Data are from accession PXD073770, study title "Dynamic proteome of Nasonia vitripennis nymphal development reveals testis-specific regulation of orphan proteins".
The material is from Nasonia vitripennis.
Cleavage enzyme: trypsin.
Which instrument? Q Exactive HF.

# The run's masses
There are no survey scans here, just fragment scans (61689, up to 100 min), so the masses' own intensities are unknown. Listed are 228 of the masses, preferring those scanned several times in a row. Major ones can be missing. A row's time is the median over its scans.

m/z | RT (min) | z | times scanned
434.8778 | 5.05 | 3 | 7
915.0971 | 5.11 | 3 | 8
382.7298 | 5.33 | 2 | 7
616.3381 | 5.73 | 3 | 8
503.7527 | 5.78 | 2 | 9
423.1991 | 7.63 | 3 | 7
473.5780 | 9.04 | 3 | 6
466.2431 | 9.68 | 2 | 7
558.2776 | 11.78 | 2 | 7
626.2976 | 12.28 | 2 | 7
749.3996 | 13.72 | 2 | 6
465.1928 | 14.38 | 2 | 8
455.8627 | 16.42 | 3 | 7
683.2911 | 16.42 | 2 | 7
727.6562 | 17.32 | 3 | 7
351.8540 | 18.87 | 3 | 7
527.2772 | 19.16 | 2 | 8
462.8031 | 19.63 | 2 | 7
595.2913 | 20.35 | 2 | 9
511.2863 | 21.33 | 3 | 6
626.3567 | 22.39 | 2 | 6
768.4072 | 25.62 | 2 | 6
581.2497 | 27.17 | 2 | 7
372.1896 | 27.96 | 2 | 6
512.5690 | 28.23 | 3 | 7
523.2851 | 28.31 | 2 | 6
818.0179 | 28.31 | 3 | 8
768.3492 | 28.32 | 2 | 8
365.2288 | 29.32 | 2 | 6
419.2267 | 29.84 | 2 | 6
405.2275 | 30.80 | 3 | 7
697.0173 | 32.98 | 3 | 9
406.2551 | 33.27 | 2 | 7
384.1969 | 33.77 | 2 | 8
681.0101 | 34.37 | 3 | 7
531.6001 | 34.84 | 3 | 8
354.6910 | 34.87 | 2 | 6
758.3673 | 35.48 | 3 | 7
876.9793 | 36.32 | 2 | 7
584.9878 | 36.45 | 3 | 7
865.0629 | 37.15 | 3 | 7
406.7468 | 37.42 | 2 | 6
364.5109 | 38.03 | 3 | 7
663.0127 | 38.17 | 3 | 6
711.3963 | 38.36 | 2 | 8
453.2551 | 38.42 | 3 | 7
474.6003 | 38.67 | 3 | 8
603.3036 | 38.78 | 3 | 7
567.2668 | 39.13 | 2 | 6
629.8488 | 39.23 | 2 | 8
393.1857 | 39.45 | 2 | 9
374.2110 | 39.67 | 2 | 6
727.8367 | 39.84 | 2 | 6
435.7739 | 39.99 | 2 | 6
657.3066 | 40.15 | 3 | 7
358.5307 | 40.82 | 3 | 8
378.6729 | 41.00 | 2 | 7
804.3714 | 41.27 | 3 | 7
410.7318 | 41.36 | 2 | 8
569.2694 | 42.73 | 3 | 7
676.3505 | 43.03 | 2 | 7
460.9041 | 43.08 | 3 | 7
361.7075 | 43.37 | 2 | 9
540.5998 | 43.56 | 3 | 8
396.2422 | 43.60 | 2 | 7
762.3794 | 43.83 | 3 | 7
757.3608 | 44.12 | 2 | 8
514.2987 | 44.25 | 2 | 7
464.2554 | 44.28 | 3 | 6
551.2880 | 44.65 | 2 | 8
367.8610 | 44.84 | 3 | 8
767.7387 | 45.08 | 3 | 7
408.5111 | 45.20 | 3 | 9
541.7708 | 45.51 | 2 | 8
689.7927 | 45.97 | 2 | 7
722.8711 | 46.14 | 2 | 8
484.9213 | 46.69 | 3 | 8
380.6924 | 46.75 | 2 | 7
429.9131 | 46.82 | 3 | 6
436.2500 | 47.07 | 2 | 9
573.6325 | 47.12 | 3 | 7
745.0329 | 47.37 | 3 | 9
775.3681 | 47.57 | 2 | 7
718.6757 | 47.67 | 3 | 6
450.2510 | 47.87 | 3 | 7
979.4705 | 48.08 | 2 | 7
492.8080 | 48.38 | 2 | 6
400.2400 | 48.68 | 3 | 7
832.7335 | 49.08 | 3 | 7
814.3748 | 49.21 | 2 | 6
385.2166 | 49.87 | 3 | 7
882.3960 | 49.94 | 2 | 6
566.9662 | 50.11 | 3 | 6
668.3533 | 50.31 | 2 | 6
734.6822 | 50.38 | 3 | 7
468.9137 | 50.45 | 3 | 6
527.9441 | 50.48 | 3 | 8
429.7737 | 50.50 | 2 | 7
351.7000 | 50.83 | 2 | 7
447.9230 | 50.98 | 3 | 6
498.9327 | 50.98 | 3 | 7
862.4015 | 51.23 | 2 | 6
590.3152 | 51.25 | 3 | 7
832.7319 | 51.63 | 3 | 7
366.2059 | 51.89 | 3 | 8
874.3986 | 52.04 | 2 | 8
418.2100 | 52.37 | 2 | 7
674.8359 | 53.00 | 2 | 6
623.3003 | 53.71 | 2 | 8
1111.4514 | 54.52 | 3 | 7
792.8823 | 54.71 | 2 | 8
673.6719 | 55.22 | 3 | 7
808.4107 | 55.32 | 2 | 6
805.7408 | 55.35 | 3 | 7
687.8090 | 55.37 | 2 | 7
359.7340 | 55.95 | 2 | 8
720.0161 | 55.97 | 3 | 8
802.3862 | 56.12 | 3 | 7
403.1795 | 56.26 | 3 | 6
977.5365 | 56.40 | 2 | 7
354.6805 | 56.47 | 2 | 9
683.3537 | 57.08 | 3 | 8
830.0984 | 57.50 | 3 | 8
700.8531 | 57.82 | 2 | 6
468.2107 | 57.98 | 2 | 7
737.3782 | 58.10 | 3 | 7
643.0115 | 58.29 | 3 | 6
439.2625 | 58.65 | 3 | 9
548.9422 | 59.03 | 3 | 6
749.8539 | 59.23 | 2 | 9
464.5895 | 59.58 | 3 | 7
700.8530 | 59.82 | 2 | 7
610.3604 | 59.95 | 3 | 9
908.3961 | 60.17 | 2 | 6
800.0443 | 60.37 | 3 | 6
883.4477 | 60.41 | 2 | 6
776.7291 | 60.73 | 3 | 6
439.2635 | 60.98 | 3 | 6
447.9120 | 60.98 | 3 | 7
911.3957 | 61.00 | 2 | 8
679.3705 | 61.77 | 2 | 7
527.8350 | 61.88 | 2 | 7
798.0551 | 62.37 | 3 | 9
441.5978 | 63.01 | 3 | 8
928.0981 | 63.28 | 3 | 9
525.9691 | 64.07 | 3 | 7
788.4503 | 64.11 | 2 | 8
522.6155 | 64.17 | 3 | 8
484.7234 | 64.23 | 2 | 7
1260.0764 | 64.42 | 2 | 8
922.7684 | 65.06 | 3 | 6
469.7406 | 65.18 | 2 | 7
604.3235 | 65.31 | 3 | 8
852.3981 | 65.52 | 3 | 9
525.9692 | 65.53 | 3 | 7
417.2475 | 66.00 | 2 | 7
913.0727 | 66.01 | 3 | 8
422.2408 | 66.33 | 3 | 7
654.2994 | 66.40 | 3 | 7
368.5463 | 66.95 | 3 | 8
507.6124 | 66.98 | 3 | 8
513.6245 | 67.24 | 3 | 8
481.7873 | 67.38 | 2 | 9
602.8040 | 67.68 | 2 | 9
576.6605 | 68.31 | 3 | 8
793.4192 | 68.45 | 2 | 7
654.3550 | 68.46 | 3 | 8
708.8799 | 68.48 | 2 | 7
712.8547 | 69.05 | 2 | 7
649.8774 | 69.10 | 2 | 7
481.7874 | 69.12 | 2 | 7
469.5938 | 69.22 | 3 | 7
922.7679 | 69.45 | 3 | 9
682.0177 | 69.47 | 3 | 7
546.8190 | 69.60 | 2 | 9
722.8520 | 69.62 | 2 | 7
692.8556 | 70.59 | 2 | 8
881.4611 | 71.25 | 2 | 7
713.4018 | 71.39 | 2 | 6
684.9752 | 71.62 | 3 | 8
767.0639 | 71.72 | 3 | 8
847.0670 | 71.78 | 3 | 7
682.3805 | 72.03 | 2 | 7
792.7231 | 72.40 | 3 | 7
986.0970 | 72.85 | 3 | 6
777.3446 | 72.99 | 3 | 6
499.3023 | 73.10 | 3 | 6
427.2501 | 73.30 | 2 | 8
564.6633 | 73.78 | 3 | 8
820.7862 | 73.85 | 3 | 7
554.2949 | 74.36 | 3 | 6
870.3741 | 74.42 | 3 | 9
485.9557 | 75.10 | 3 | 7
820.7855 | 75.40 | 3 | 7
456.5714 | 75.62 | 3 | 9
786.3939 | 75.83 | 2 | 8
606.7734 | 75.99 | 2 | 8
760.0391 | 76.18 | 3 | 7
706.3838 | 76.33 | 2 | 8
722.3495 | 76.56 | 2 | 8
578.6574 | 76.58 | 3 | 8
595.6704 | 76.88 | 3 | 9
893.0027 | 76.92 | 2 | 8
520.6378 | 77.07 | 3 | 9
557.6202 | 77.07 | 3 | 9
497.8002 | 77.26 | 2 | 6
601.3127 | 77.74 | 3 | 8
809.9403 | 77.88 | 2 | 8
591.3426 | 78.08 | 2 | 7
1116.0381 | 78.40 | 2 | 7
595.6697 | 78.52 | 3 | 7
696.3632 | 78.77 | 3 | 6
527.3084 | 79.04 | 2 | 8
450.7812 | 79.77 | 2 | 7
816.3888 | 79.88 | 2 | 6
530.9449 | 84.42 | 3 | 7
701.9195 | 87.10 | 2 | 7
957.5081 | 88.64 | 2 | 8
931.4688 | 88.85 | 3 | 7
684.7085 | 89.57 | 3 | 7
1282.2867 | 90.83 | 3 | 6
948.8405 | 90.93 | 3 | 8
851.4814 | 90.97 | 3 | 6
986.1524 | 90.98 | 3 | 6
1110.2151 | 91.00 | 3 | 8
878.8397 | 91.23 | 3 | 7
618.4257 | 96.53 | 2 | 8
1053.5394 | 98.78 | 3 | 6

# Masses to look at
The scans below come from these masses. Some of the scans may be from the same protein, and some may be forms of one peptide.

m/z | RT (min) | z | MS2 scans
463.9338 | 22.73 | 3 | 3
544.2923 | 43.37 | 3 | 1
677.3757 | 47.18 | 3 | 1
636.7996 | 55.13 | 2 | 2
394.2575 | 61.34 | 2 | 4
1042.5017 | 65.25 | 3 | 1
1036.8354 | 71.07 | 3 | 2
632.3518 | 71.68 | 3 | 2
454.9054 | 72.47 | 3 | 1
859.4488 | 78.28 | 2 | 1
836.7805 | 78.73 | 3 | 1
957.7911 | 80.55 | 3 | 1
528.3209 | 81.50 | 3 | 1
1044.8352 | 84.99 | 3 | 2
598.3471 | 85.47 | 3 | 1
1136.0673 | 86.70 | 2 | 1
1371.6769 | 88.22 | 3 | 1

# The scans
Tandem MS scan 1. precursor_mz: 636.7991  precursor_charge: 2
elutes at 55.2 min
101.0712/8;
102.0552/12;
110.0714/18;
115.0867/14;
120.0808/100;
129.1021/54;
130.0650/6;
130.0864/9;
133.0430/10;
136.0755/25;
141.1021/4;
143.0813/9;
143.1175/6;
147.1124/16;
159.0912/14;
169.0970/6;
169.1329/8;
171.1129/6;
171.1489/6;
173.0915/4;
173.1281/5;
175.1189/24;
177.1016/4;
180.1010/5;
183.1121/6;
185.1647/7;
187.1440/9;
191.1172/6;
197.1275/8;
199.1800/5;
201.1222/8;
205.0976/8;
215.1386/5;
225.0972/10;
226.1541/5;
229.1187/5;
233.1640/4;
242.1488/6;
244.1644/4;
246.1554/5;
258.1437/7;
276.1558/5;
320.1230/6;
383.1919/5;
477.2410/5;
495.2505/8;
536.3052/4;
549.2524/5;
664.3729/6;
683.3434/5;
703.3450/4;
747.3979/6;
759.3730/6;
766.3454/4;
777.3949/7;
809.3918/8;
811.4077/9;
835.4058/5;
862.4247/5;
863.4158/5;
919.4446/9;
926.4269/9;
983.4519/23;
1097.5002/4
What each peak is:
120.0808,immonium F
129.1021,y1-H2O
983.4519,y9
147.1124,y1
115.0867,a2
102.0552,immonium E
926.4269,y8
143.0813,b2
130.0864,y1-NH3
811.4077,y7
258.1437,y2-H2O
320.1230,int. FGD
747.3979,y7-CH4SO
276.1558,y2
683.3434,y5
862.4247,y8-CH4SO
536.3052,y4
Ranking:
  AAFGDGAM[Oxidation]FIEK [0.99]
From: Pyruvate carboxylase (100115516, A0A7M7TEM9)

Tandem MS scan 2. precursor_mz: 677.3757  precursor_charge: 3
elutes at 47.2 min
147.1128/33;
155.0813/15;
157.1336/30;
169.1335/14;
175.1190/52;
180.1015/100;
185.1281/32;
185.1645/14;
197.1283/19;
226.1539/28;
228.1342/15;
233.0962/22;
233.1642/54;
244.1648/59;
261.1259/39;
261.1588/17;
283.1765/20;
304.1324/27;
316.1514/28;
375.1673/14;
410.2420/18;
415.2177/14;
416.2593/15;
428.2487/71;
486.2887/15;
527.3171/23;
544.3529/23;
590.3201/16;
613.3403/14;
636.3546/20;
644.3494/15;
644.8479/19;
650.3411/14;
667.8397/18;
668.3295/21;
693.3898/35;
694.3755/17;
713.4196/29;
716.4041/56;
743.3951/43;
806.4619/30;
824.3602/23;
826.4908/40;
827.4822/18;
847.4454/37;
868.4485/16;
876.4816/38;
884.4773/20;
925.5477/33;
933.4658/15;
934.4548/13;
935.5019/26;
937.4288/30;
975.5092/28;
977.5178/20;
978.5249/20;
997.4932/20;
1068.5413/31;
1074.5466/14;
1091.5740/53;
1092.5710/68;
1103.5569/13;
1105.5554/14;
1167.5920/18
What each peak is:
716.4041,y7
233.1642,a2
175.1190,y1
743.3951,y14++
826.4908,b8
847.4454,y8
925.5477,b9
975.5092,y9
544.3529,y5
283.1765,int. GPK
884.4773,y17++
410.2420,int. PKPS
261.1588,b2
416.2593,y4
415.2177,y8-H2O++
1103.5569,y10
Ranking:
  FIGPKPSVVQQMGDKVAAR as its M+2 isotope [0.99]
From: Pyruvate carboxylase (100115516, A0A7M7TEM9)

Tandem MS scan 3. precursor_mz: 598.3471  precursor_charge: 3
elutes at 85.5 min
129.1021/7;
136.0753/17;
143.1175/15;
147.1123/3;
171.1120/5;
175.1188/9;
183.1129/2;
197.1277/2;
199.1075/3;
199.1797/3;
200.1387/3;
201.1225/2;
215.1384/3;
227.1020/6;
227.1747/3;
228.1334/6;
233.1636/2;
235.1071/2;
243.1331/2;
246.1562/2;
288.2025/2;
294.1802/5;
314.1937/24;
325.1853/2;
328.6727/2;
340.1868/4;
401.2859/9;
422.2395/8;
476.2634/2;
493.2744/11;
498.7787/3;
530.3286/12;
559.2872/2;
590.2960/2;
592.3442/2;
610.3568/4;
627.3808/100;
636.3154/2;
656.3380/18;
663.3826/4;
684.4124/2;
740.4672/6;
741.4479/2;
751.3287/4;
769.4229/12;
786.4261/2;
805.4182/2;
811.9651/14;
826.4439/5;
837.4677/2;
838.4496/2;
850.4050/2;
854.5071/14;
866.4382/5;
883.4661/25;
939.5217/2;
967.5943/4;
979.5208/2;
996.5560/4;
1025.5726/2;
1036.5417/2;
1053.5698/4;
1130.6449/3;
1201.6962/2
What each peak is:
627.3808,y5
314.1937,y5++
656.3380,int. PPVQAY
136.0753,immonium Y
143.1175,a2
811.9651,y14++
854.5071,y7
530.3286,y4
493.2744,int. PPVQA
401.2859,y3
175.1188,y1
422.2395,int. PPVQ
228.1334,int. VQ
740.4672,y6
227.1020,int. PE
294.1802,int. PPV
171.1120,b2
826.4439,b8
340.1868,int. IPE
1053.5698,b10
610.3568,y5-NH3
663.3826,b7
967.5943,y8
200.1387,int. VQ-CO
199.1797,int. II-CO
199.1075,int. PE-CO
215.1384,int. EI-CO
1130.6449,y9
227.1747,int. II
197.1277,int. PV
1036.5417,b10-NH3
939.5217,b9
288.2025,y2
592.3442,b6
235.1071,int. AY
1025.5726,a10
1201.6962,y10
325.1853,int. PVQ
559.2872,int. PVQAY
243.1331,int. EI
Ranking:
  GLPPVQAYLNIPEIIR [0.99]
From: Pyruvate carboxylase (100115516, A0A7M7TEM9)

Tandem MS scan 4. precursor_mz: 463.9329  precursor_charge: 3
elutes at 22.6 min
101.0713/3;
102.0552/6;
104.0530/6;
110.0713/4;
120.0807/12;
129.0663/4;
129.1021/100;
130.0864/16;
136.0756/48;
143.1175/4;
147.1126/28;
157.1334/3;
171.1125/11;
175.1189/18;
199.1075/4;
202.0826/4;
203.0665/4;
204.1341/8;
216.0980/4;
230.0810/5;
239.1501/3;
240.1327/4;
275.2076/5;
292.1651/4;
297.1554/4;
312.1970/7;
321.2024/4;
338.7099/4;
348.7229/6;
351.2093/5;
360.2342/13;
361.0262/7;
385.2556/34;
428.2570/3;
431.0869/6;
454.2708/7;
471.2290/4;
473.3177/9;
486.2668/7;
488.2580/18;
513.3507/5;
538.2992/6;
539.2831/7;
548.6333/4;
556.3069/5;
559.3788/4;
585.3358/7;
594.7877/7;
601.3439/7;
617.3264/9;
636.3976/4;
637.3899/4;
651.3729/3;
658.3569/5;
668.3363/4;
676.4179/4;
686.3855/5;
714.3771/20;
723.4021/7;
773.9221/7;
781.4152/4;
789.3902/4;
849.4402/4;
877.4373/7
What each peak is:
136.0756,immonium Y
385.2556,y3
714.3771,b6
175.1189,y1
120.0807,b2-NH3++
585.3358,b5
486.2668,b4
877.4373,b7
102.0552,immonium E
513.3507,y4
686.3855,a6
338.7099,y5++
676.4179,y5
849.4402,a7
239.1501,b2-NH3
Ranking:
  VRTEVEYKPIR [0.99]
From: Pyruvate carboxylase (100115516, A0A7M7TEM9)

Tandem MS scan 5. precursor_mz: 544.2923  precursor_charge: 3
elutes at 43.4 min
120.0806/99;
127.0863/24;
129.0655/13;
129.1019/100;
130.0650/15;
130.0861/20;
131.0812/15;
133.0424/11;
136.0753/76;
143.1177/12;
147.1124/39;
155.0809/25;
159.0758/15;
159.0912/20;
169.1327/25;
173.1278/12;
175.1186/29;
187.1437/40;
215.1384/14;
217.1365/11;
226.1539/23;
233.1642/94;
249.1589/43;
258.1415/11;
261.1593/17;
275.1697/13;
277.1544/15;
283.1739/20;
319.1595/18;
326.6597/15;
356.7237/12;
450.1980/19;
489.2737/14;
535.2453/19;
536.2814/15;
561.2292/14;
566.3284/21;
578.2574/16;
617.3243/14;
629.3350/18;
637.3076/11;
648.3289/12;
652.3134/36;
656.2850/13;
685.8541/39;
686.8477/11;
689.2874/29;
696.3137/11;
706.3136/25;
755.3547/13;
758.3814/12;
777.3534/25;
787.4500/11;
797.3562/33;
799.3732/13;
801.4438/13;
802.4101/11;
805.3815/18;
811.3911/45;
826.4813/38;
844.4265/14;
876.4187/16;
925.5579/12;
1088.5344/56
What each peak is:
129.1019,y1-H2O
120.0806,immonium F
233.1642,a2
1088.5344,y10
147.1124,y1
685.8541,y13++
826.4813,b8
689.2874,y6-NH3
706.3136,y6
130.0861,y1-NH3
283.1739,int. GPK
450.1980,y4
805.3815,y7
319.1595,y3
261.1593,b2
578.2574,y5
561.2292,y5-NH3
925.5579,b9
Ranking:
  FIGPKPSVVQQMGDK [0.99]
From: Pyruvate carboxylase (100115516, A0A7M7TEM9)

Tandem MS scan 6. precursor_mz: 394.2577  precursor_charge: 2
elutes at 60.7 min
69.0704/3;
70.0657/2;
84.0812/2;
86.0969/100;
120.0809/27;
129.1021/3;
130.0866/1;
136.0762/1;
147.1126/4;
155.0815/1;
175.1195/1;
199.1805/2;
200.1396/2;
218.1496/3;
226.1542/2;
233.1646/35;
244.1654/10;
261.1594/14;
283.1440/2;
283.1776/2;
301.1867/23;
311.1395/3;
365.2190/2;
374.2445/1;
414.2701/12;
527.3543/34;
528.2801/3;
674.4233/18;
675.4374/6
What each peak is:
86.0969,immonium L/I
233.1646,a2
527.3543,y5
120.0809,immonium F
301.1867,y3
674.4233,y6
261.1594,b2
414.2701,y4
244.1654,y2
147.1126,y1
129.1021,y1-H2O
226.1542,y2-H2O
70.0657,immonium P
84.0812,immonium K-NH3
283.1776,y3-H2O
374.2445,b3
155.0815,int. GP
130.0866,y1-NH3
Ranking:
  IFLIGPK [0.99]
From: Pyruvate carboxylase (100115516, A0A7M7TEM9)

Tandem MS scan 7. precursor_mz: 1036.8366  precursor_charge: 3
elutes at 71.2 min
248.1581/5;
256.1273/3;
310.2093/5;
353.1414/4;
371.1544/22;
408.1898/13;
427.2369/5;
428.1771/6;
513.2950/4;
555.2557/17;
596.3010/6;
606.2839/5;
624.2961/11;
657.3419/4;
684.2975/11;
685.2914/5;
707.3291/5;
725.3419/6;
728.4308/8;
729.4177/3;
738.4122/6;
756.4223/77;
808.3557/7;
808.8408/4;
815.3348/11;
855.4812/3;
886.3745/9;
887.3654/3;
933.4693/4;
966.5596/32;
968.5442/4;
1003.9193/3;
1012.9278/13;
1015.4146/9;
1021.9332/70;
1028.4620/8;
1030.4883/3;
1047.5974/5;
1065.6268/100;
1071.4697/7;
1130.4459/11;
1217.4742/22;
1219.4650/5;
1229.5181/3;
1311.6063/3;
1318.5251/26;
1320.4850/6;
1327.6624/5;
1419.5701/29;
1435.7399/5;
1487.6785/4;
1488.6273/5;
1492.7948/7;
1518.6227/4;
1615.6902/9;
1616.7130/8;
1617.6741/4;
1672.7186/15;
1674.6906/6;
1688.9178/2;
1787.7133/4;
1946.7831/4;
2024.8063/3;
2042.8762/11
What each peak is:
1065.6268,b11
756.4223,b8
1021.9332,y19++
966.5596,b10
1419.5701,y12
1318.5251,y11
1217.4742,y10
371.1544,int. PGTD
555.2557,y4
1672.7186,y15
408.1898,y3
1012.9278,y19-H2O++
2042.8762,y19
1130.4459,y9
684.2975,y5
815.3348,y6
1015.4146,y8
1615.6902,y14
886.3745,y7
728.4308,a8
808.3557,y14++
1492.7948,b16
1071.4697,y20++
738.4122,b8-H2O
428.1771,int. PGTDG
248.1581,y2
310.2093,int. VPI
427.2369,b9++
1787.7133,y16
1518.6227,y13
513.2950,b5
1030.4883,p-H2O+++
256.1273,int. PGT
1688.9178,b18
Ranking:
  KAAIESGVPIVPGTDGPVTTSDEAMEFC[Carbamidomethyl]TK as its M+1 isotope [0.99]
From: Pyruvate carboxylase (100115516, A0A7M7TEM9)

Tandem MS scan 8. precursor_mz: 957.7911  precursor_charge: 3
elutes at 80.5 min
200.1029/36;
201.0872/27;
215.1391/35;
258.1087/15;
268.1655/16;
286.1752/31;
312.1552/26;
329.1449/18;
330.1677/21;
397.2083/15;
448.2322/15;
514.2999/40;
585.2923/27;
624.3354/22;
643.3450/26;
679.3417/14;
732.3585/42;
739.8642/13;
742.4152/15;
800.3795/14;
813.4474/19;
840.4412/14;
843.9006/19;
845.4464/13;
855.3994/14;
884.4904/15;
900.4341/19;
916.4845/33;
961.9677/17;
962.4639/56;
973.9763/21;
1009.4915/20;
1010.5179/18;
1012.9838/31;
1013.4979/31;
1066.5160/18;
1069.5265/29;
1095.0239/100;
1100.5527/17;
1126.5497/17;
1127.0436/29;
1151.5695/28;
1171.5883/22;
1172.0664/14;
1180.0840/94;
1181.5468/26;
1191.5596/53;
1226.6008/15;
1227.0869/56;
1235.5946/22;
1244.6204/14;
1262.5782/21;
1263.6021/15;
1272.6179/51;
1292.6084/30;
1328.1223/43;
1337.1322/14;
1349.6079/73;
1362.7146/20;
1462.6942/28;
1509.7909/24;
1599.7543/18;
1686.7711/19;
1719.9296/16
What each peak is:
962.4639,y16++
1227.0869,y21++
1191.5596,y20++
1328.1223,y23++
215.1391,b2
1012.9838,y17++
286.1752,b3
1292.6084,y22++
1069.5265,y18++
1127.0436,y19++
312.1552,int. DLT-H2O
330.1677,int. DLT
268.1655,b3-H2O
Ranking:
  TLAMAEDLTPNGEREVFFEMN[Deamidated]GQLR as its M+2 isotope [0.30]
  TLAMAEDLTPN[Deamidated]GEREVFFEMNGQLR as its M+2 isotope [0.20]
From: Pyruvate carboxylase (100115516, A0A7M7TEM9), if the peptide is right

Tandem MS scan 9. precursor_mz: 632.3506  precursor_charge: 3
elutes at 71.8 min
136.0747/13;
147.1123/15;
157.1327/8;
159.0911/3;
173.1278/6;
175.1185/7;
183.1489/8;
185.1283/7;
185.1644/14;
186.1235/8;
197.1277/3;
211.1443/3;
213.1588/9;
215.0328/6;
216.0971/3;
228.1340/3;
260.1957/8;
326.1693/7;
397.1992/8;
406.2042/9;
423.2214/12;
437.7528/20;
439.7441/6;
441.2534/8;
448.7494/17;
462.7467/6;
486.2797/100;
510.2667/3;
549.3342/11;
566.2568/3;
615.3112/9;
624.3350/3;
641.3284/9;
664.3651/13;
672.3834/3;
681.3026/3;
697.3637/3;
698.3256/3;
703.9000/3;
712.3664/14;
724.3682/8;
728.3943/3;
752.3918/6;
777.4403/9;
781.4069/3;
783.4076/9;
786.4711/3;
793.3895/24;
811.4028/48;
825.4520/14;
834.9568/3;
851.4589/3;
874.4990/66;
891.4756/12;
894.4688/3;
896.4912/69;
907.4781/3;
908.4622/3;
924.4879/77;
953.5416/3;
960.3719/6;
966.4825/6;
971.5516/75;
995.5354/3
What each peak is:
486.2797,y9++
924.4879,b9
971.5516,y9
896.4912,a9
874.4990,y8
811.4028,b8
793.3895,b8-H2O
437.7528,y8++
147.1123,y1
825.4520,y16-H2O++
664.3651,y6
423.2214,int. PPLD
891.4756,y17++
549.3342,y5
406.2042,b8++
783.4076,a8
641.3284,int. PPLDFA
615.3112,int. PLDFAA
777.4403,y7
397.1992,b8-H2O++
724.3682,b7
183.1489,int. LP-CO
157.1327,int. AL-CO
441.2534,b4
260.1957,y2
185.1283,int. AL
326.1693,int. PLD
462.7467,b9++
228.1340,b2
211.1443,int. LP
953.5416,y9-H2O
Ranking:
  INGRPGESLPPLDFAALK [0.99]
From: Pyruvate carboxylase (100115516, A0A7M7TEM9)

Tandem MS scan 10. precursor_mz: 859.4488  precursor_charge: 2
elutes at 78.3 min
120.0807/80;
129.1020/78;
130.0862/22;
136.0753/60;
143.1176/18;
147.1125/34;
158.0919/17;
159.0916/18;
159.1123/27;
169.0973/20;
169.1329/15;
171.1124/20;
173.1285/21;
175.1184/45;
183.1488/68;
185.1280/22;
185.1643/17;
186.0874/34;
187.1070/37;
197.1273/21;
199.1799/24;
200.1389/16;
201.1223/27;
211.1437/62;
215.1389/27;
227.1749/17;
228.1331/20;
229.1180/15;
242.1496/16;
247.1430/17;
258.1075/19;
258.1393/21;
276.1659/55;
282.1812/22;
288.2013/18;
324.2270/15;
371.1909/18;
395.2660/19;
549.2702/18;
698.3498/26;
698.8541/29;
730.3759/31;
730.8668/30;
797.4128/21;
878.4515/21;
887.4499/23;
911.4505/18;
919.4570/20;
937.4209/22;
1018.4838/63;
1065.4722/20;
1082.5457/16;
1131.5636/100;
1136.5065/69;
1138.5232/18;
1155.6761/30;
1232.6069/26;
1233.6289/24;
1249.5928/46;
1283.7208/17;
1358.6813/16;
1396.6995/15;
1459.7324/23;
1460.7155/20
What each peak is:
1131.5636,y10
129.1020,y1-H2O
1018.4838,y9
147.1125,y1
1232.6069,y11
130.0862,y1-NH3
185.1280,b2
371.1909,b4
Ranking:
  IAEGITLPELGMTQDK as its M+2 isotope [0.85]
From: Pyruvate carboxylase (100115516, A0A7M7TEM9)

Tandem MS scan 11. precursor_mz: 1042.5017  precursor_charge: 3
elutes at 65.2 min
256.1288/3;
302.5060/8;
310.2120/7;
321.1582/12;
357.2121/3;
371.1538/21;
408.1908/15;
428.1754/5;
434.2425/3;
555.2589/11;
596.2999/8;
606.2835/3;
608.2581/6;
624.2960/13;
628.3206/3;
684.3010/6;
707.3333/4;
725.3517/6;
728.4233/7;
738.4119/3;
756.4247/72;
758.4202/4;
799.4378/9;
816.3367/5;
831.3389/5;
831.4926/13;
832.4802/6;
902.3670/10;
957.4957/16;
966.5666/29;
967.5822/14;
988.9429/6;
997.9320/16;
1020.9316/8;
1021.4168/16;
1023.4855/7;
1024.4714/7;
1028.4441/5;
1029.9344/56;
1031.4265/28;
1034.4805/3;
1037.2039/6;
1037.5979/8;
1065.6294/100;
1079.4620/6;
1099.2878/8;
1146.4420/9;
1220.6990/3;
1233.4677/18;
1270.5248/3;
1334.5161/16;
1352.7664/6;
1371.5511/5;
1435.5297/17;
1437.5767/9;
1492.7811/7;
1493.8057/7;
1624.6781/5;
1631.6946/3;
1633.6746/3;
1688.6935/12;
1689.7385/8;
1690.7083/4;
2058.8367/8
What each peak is:
1065.6294,b11
756.4247,b8
1029.9344,y19++
966.5666,b10
1031.4265,y8
371.1538,int. PGTD
1233.4677,y10
1334.5161,y11
997.9320,y19-CH4SO++
1021.4168,y19-NH3++
408.1908,y3
1688.6935,y15
555.2589,y4
902.3670,y7
1146.4420,y9
1020.9316,y19-H2O++
2058.8367,y19
310.2120,int. VPI
1492.7811,b16
684.3010,y5
1079.4620,y20++
816.3367,y14++
428.1754,int. PGTDG
831.3389,y6
738.4119,b8-H2O
1631.6946,y14
1270.5248,y11-CH4SO
256.1288,int. PGT
Ranking:
  KAAIESGVPIVPGTDGPVTTSDEAM[Oxidation]EFC[Carbamidomethyl]TK as its M+2 isotope [0.90]
From: Pyruvate carboxylase (100115516, A0A7M7TEM9)

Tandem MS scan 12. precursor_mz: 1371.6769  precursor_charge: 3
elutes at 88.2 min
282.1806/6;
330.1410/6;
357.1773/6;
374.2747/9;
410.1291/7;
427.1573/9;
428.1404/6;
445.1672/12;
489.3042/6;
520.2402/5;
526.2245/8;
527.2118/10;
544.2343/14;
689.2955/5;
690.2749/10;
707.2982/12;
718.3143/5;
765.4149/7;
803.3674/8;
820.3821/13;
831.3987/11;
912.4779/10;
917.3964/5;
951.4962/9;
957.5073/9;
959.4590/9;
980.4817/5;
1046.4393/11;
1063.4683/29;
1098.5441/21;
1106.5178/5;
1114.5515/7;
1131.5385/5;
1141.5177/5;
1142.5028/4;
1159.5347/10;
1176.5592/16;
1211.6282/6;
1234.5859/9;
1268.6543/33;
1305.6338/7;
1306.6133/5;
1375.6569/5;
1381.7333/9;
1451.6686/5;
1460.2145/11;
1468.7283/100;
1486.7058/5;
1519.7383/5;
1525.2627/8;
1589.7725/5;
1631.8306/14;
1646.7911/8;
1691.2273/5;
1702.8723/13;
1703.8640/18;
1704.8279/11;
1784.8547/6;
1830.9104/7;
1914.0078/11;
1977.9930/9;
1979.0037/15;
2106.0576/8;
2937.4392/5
What each peak is:
1468.7283,y26++
1268.6543,y11
1063.4683,b10
1098.5441,y9
1703.8640,y15 M+1
1176.5592,b11
1979.0037,y17 M+1
1631.8306,y14
544.2343,b6
820.3821,b8
1702.8723,y15
707.2982,b7
445.1672,b5
1046.4393,b10-NH3
1460.2145,y26-NH3++
527.2118,b6-NH3
1159.5347,b11-NH3
690.2749,b7-NH3
912.4779,y7
427.1573,b5-H2O
1977.9930,y17
1381.7333,y12
374.2747,y3
803.3674,b8-NH3
1646.7911,y29++
2106.0576,y18
1525.2627,y27++
526.2245,b6-H2O
1830.9104,y16
765.4149,y6
1211.6282,y10
357.1773,int. LNE
428.1404,b5-NH3
489.3042,y4
1784.8547,y31++
330.1410,b4
980.4817,y17-H2O++
520.2402,int. YLNE
917.3964,b9-NH3
1589.7725,y28++
689.2955,b7-H2O
Ranking:
  SGNADVYLNEIPGGQYTNLQFQAYSLGLGEFFEDVKK as its M+1 isotope [0.99]
From: Pyruvate carboxylase (100115516, A0A7M7TEM9)

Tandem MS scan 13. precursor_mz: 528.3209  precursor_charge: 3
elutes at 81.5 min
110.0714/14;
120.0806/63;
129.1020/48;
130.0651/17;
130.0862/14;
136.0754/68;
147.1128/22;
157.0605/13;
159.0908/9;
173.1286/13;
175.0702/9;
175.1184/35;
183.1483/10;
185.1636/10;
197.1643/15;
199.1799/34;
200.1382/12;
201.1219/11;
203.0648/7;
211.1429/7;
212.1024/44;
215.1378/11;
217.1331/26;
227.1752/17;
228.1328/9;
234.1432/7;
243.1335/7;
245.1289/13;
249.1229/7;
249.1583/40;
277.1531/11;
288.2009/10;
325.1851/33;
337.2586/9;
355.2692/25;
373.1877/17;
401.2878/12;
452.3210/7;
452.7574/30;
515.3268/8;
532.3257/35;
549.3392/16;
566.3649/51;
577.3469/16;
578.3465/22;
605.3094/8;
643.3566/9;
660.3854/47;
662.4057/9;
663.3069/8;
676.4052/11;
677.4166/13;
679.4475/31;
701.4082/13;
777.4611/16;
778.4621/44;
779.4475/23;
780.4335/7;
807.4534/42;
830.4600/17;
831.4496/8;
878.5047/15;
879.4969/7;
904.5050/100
What each peak is:
904.5050,y7
120.0806,immonium F
566.3649,b5
660.3854,y5
807.4534,y6
532.3257,y4
175.1184,y1
325.1851,int. IPN
679.4475,b6
452.7574,y7++
355.2692,b3
373.1877,int. PFQ
549.3392,b5-NH3
401.2878,y3
288.2009,y2
337.2586,b3-H2O
643.3566,y5-NH3
452.3210,b4
Ranking:
  KIIPNIPFQMLLR [0.99]
From: Pyruvate carboxylase (100115516, A0A7M7TEM9)

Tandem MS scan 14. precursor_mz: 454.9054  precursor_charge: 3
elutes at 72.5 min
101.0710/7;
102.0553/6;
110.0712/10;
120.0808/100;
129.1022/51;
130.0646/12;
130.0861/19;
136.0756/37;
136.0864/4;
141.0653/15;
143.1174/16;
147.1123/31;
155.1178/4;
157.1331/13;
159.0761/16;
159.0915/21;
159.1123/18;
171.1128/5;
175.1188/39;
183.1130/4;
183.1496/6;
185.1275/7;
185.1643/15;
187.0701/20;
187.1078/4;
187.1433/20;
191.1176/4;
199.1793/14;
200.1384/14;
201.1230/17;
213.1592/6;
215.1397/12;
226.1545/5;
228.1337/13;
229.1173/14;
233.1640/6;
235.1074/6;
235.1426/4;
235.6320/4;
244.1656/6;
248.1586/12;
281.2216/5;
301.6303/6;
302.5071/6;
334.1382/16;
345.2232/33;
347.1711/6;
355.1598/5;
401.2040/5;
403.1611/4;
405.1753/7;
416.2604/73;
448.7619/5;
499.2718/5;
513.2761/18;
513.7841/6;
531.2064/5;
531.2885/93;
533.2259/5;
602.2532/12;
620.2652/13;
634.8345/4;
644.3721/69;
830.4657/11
What each peak is:
120.0808,immonium F
531.2885,y5
416.2604,y4
644.3721,y6
175.1188,y1
345.2232,y3
187.0701,b2
513.2761,y5-H2O
159.1123,int. SV-CO
201.1230,int. ID-CO
159.0761,a2
143.1174,int. GI-CO
334.1382,b3
185.1643,int. VI-CO
229.1173,int. ID
620.2652,b6
602.2532,b6-H2O
830.4657,y8
405.1753,b4
101.0710,immonium Q
347.1711,int. FAQ
213.1592,int. VI
533.2259,b5
171.1128,int. GI
187.1078,int. SV
Ranking:
  ADFAQSVIDAGIR [0.99]
From: Pyruvate carboxylase (100115516, A0A7M7TEM9)

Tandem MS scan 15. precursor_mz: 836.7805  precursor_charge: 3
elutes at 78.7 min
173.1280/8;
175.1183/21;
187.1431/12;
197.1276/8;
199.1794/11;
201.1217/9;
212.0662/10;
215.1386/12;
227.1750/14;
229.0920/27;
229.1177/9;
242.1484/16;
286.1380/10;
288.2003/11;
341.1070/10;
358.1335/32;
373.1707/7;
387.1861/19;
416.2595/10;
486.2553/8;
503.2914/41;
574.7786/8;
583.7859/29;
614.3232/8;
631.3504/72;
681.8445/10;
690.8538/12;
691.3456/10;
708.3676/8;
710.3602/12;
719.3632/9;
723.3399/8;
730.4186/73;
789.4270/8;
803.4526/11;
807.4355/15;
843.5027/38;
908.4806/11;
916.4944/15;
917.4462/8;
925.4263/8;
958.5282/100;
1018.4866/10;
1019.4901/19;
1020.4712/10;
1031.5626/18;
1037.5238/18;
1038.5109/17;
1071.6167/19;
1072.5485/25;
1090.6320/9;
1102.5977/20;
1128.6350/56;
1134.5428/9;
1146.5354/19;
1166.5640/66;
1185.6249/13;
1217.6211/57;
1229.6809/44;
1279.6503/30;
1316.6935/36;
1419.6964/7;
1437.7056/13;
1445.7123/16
What each peak is:
958.5282,y8
730.4186,y6
631.3504,y5
1166.5640,b10
1128.6350,y10
1229.6809,y11
503.2914,y4
843.5027,y7
1279.6503,b11
583.7859,b10++
175.1183,y1
387.1861,int. TGID
1071.6167,y9
1037.5238,b9
242.1484,b2
807.4355,b7
1437.7056,b13
187.1431,int. IT-CO
710.3602,b13-H2O++
690.8538,b12++
215.1386,int. IT
908.4806,b8
288.2003,y2
416.2595,y3
286.1380,int. GID
681.8445,b12-H2O++
691.3456,b6-NH3
201.1217,int. TV
719.3632,b13++
229.1177,int. VE
574.7786,b10-H2O++
708.3676,b6
789.4270,b7-H2O
197.1276,int. IT-H2O
173.1280,int. TV-CO
614.3232,y5-NH3
1419.6964,b13-H2O
Ranking:
  LQVEHTVTEEITGIDLVQSQIR [0.99]
From: Pyruvate carboxylase (100115516, A0A7M7TEM9)
Another precursor seems to contribute: NNEVDADLDLDLSIK/2 at m/z 837.41, with b2 229.0920, b3 358.1335, y7 803.4526, y9 1031.5626, y10 1102.5977, y11 1217.6211, y12 1316.6935

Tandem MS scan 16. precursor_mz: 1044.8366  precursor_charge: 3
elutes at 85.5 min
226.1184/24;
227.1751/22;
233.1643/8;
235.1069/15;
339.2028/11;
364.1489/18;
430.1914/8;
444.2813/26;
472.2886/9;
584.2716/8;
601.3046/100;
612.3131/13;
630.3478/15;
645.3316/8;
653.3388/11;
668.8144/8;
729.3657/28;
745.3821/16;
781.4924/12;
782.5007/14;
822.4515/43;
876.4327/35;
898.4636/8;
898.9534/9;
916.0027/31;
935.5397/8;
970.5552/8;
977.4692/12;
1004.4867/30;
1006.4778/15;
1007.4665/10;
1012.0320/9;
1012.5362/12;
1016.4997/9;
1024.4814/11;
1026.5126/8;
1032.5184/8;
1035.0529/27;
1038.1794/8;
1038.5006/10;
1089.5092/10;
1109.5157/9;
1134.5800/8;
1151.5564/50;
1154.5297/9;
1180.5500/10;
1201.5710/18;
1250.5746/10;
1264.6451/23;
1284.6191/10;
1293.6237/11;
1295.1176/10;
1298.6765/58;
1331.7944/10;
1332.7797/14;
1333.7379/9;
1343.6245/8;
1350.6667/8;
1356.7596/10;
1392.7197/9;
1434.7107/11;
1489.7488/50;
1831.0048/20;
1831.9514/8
What each peak is:
601.3046,y5
1489.7488,y12
1151.5564,y9
876.4327,y7
1004.4867,y8
729.3657,y6
226.1184,int. PQ
1264.6451,y10
745.3821,y12++
1006.4778,b9-H2O
339.2028,int. PQL
1293.6237,y21++
1024.4814,b9
1007.4665,b9-NH3
1038.5006,p-H2O+++
1284.6191,b11
1392.7197,y11
1154.5297,b10-NH3
233.1643,a2
645.3316,b6
430.1914,int. NVDT
584.2716,y5-NH3
Ranking:
  FLNGNVDTYFIDENPQLFQFQPSQNR as its M+1 isotope [0.85]
From: Pyruvate carboxylase (100115516, A0A7M7TEM9)

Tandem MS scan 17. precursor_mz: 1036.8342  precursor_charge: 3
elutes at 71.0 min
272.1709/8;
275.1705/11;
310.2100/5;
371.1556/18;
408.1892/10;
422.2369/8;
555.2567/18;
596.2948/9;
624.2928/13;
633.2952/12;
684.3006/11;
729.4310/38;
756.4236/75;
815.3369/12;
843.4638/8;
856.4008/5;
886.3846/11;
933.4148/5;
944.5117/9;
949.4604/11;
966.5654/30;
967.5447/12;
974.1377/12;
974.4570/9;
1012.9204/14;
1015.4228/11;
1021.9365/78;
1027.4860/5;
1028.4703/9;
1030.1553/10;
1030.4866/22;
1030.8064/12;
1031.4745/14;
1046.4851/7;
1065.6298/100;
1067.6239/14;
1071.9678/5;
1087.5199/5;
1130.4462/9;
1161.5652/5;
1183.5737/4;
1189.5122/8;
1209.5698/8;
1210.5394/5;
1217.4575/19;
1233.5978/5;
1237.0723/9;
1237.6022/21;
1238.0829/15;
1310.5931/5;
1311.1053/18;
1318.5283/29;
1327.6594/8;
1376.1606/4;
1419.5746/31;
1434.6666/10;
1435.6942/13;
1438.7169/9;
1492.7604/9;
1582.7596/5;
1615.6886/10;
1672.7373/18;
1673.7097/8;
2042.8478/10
What each peak is:
1065.6298,b11
1021.9365,y19++
756.4236,b8
1419.5746,y12
966.5654,b10
1318.5283,y11
1030.4866,p-H2O+++
1217.4575,y10
1672.7373,y15
371.1556,int. PGTD
555.2567,y4
1012.9204,y19-H2O++
1030.8064,p-NH3+++
815.3369,y6
684.3006,y5
886.3846,y7
1015.4228,y8
408.1892,y3
2042.8478,y19
1615.6886,y14
1130.4462,y9
310.2100,int. VPI
Ranking:
  KAAIESGVPIVPGTDGPVTTSDEAMEFC[Carbamidomethyl]TK as its M+1 isotope [0.99]
From: Pyruvate carboxylase (100115516, A0A7M7TEM9)

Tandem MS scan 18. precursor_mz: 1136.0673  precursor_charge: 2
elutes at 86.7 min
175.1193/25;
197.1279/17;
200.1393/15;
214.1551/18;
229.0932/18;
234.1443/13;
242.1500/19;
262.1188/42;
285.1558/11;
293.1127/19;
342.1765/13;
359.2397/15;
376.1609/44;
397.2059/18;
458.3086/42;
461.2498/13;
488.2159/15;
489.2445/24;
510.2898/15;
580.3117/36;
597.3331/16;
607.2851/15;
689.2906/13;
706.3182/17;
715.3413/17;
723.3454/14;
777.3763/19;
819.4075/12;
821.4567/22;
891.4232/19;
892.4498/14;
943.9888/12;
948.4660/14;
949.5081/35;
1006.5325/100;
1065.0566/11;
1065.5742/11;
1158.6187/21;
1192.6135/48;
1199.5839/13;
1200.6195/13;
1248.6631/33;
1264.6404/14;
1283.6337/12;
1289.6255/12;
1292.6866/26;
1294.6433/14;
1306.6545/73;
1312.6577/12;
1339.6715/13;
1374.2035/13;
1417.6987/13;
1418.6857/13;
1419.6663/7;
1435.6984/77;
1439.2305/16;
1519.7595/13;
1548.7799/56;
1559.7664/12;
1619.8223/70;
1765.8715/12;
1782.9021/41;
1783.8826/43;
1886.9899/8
What each peak is:
1006.5325,y10
1435.6984,y13
1306.6545,y12
1619.8223,y15
1548.7799,y14
1192.6135,y11
376.1609,b3
262.1188,b2
458.3086,y4
949.5081,y9
175.1193,y1
489.2445,b4
821.4567,y7
229.0932,int. NN
706.3182,b6-NH3
359.2397,y3
723.3454,b6
1417.6987,y13-H2O
342.1765,int. NNL
461.2498,a4
1289.6255,y12-NH3
1765.8715,y16-NH3
819.4075,b7-NH3
Ranking:
  FNNLYALENWGGATFDVALR [0.99]
From: Pyruvate carboxylase (100115516, A0A7M7TEM9)

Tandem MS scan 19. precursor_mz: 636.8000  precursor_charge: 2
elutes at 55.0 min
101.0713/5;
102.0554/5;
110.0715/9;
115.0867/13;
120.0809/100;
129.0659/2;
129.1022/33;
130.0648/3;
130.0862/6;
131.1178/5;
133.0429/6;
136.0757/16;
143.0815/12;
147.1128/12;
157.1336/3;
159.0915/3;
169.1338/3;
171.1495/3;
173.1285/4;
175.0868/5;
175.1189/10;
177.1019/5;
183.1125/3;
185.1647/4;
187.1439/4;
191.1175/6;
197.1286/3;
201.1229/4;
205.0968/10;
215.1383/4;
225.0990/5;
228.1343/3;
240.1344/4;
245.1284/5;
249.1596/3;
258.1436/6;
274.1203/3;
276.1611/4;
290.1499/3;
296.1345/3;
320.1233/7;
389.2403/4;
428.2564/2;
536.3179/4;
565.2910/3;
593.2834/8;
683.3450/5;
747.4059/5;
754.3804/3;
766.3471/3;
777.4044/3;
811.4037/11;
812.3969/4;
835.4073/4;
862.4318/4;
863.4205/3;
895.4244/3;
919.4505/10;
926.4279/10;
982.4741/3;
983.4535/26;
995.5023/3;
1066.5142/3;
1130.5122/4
The same precursor as scan 1 and at about the same time. Recurring here: scan 1's b2, y1, y5, y7, y8 and y9.
What each peak is:
120.0809,immonium F
129.1022,y1-H2O
983.4535,y9
115.0867,a2
143.0815,b2
147.1128,y1
811.4037,y7
919.4505,y9-CH4SO
926.4279,y8
205.0968,int. FG
320.1233,int. FGD
258.1436,y2-H2O
130.0862,y1-NH3
683.3450,y5
101.0713,int. GA-CO
177.1019,int. FG-CO
747.4059,y7-CH4SO
102.0554,immonium E
1130.5122,y10
862.4318,y8-CH4SO
389.2403,y3
1066.5142,y10-CH4SO
754.3804,y6
290.1499,b3
129.0659,int. GA
Ranking:
  AAFGDGAM[Oxidation]FIEK [0.99]
From: Pyruvate carboxylase (100115516, A0A7M7TEM9)

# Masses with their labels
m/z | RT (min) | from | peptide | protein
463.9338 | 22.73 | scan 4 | VRTEVEYKPIR | Pyruvate carboxylase (A0A7M7TEM9)
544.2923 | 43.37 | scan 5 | FIGPKPSVVQQMGDK | Pyruvate carboxylase (A0A7M7TEM9)
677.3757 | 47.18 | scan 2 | FIGPKPSVVQQMGDKVAAR as its M+2 isotope | Pyruvate carboxylase (A0A7M7TEM9)
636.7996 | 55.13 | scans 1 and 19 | AAFGDGAM[Oxidation]FIEK | Pyruvate carboxylase (A0A7M7TEM9)
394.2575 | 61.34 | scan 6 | IFLIGPK | Pyruvate carboxylase (A0A7M7TEM9)
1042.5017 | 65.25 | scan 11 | KAAIESGVPIVPGTDGPVTTSDEAM[Oxidation]EFC[Carbamidomethyl]TK as its M+2 isotope | Pyruvate carboxylase (A0A7M7TEM9)
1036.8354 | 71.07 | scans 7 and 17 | KAAIESGVPIVPGTDGPVTTSDEAMEFC[Carbamidomethyl]TK as its M+1 isotope | Pyruvate carboxylase (A0A7M7TEM9)
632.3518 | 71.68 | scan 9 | INGRPGESLPPLDFAALK | Pyruvate carboxylase (A0A7M7TEM9)
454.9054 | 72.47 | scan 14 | ADFAQSVIDAGIR | Pyruvate carboxylase (A0A7M7TEM9)
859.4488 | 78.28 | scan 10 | IAEGITLPELGMTQDK as its M+2 isotope | Pyruvate carboxylase (A0A7M7TEM9)
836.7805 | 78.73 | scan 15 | LQVEHTVTEEITGIDLVQSQIR | Pyruvate carboxylase (A0A7M7TEM9)
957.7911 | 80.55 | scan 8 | TLAMAEDLTPNGEREVFFEMN[Deamidated]GQLR as its M+2 isotope (only a guess) | Pyruvate carboxylase (A0A7M7TEM9), if the peptide is right
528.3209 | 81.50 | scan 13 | KIIPNIPFQMLLR | Pyruvate carboxylase (A0A7M7TEM9)
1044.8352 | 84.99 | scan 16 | FLNGNVDTYFIDENPQLFQFQPSQNR as its M+1 isotope | Pyruvate carboxylase (A0A7M7TEM9)
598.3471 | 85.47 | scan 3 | GLPPVQAYLNIPEIIR | Pyruvate carboxylase (A0A7M7TEM9)
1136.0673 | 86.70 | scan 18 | FNNLYALENWGGATFDVALR | Pyruvate carboxylase (A0A7M7TEM9)
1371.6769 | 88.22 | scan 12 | SGNADVYLNEIPGGQYTNLQFQAYSLGLGEFFEDVKK as its M+1 isotope | Pyruvate carboxylase (A0A7M7TEM9)

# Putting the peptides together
- Scans 1, 2, 3, 4, 5, 6, 7, 9, 10, 11, 12, 13, 14, 15, 16, 17, 18 and 19: 15 peptides of Pyruvate carboxylase (100115516, A0A7M7TEM9). These scans cover residues 28-38, 89-104, 125-186, 226-237, 329-366, 471-496, 616-635, 650-662, 874-910, 992-1009 and 1054-1060 of its 1196 residues. Scan 8 may belong here too.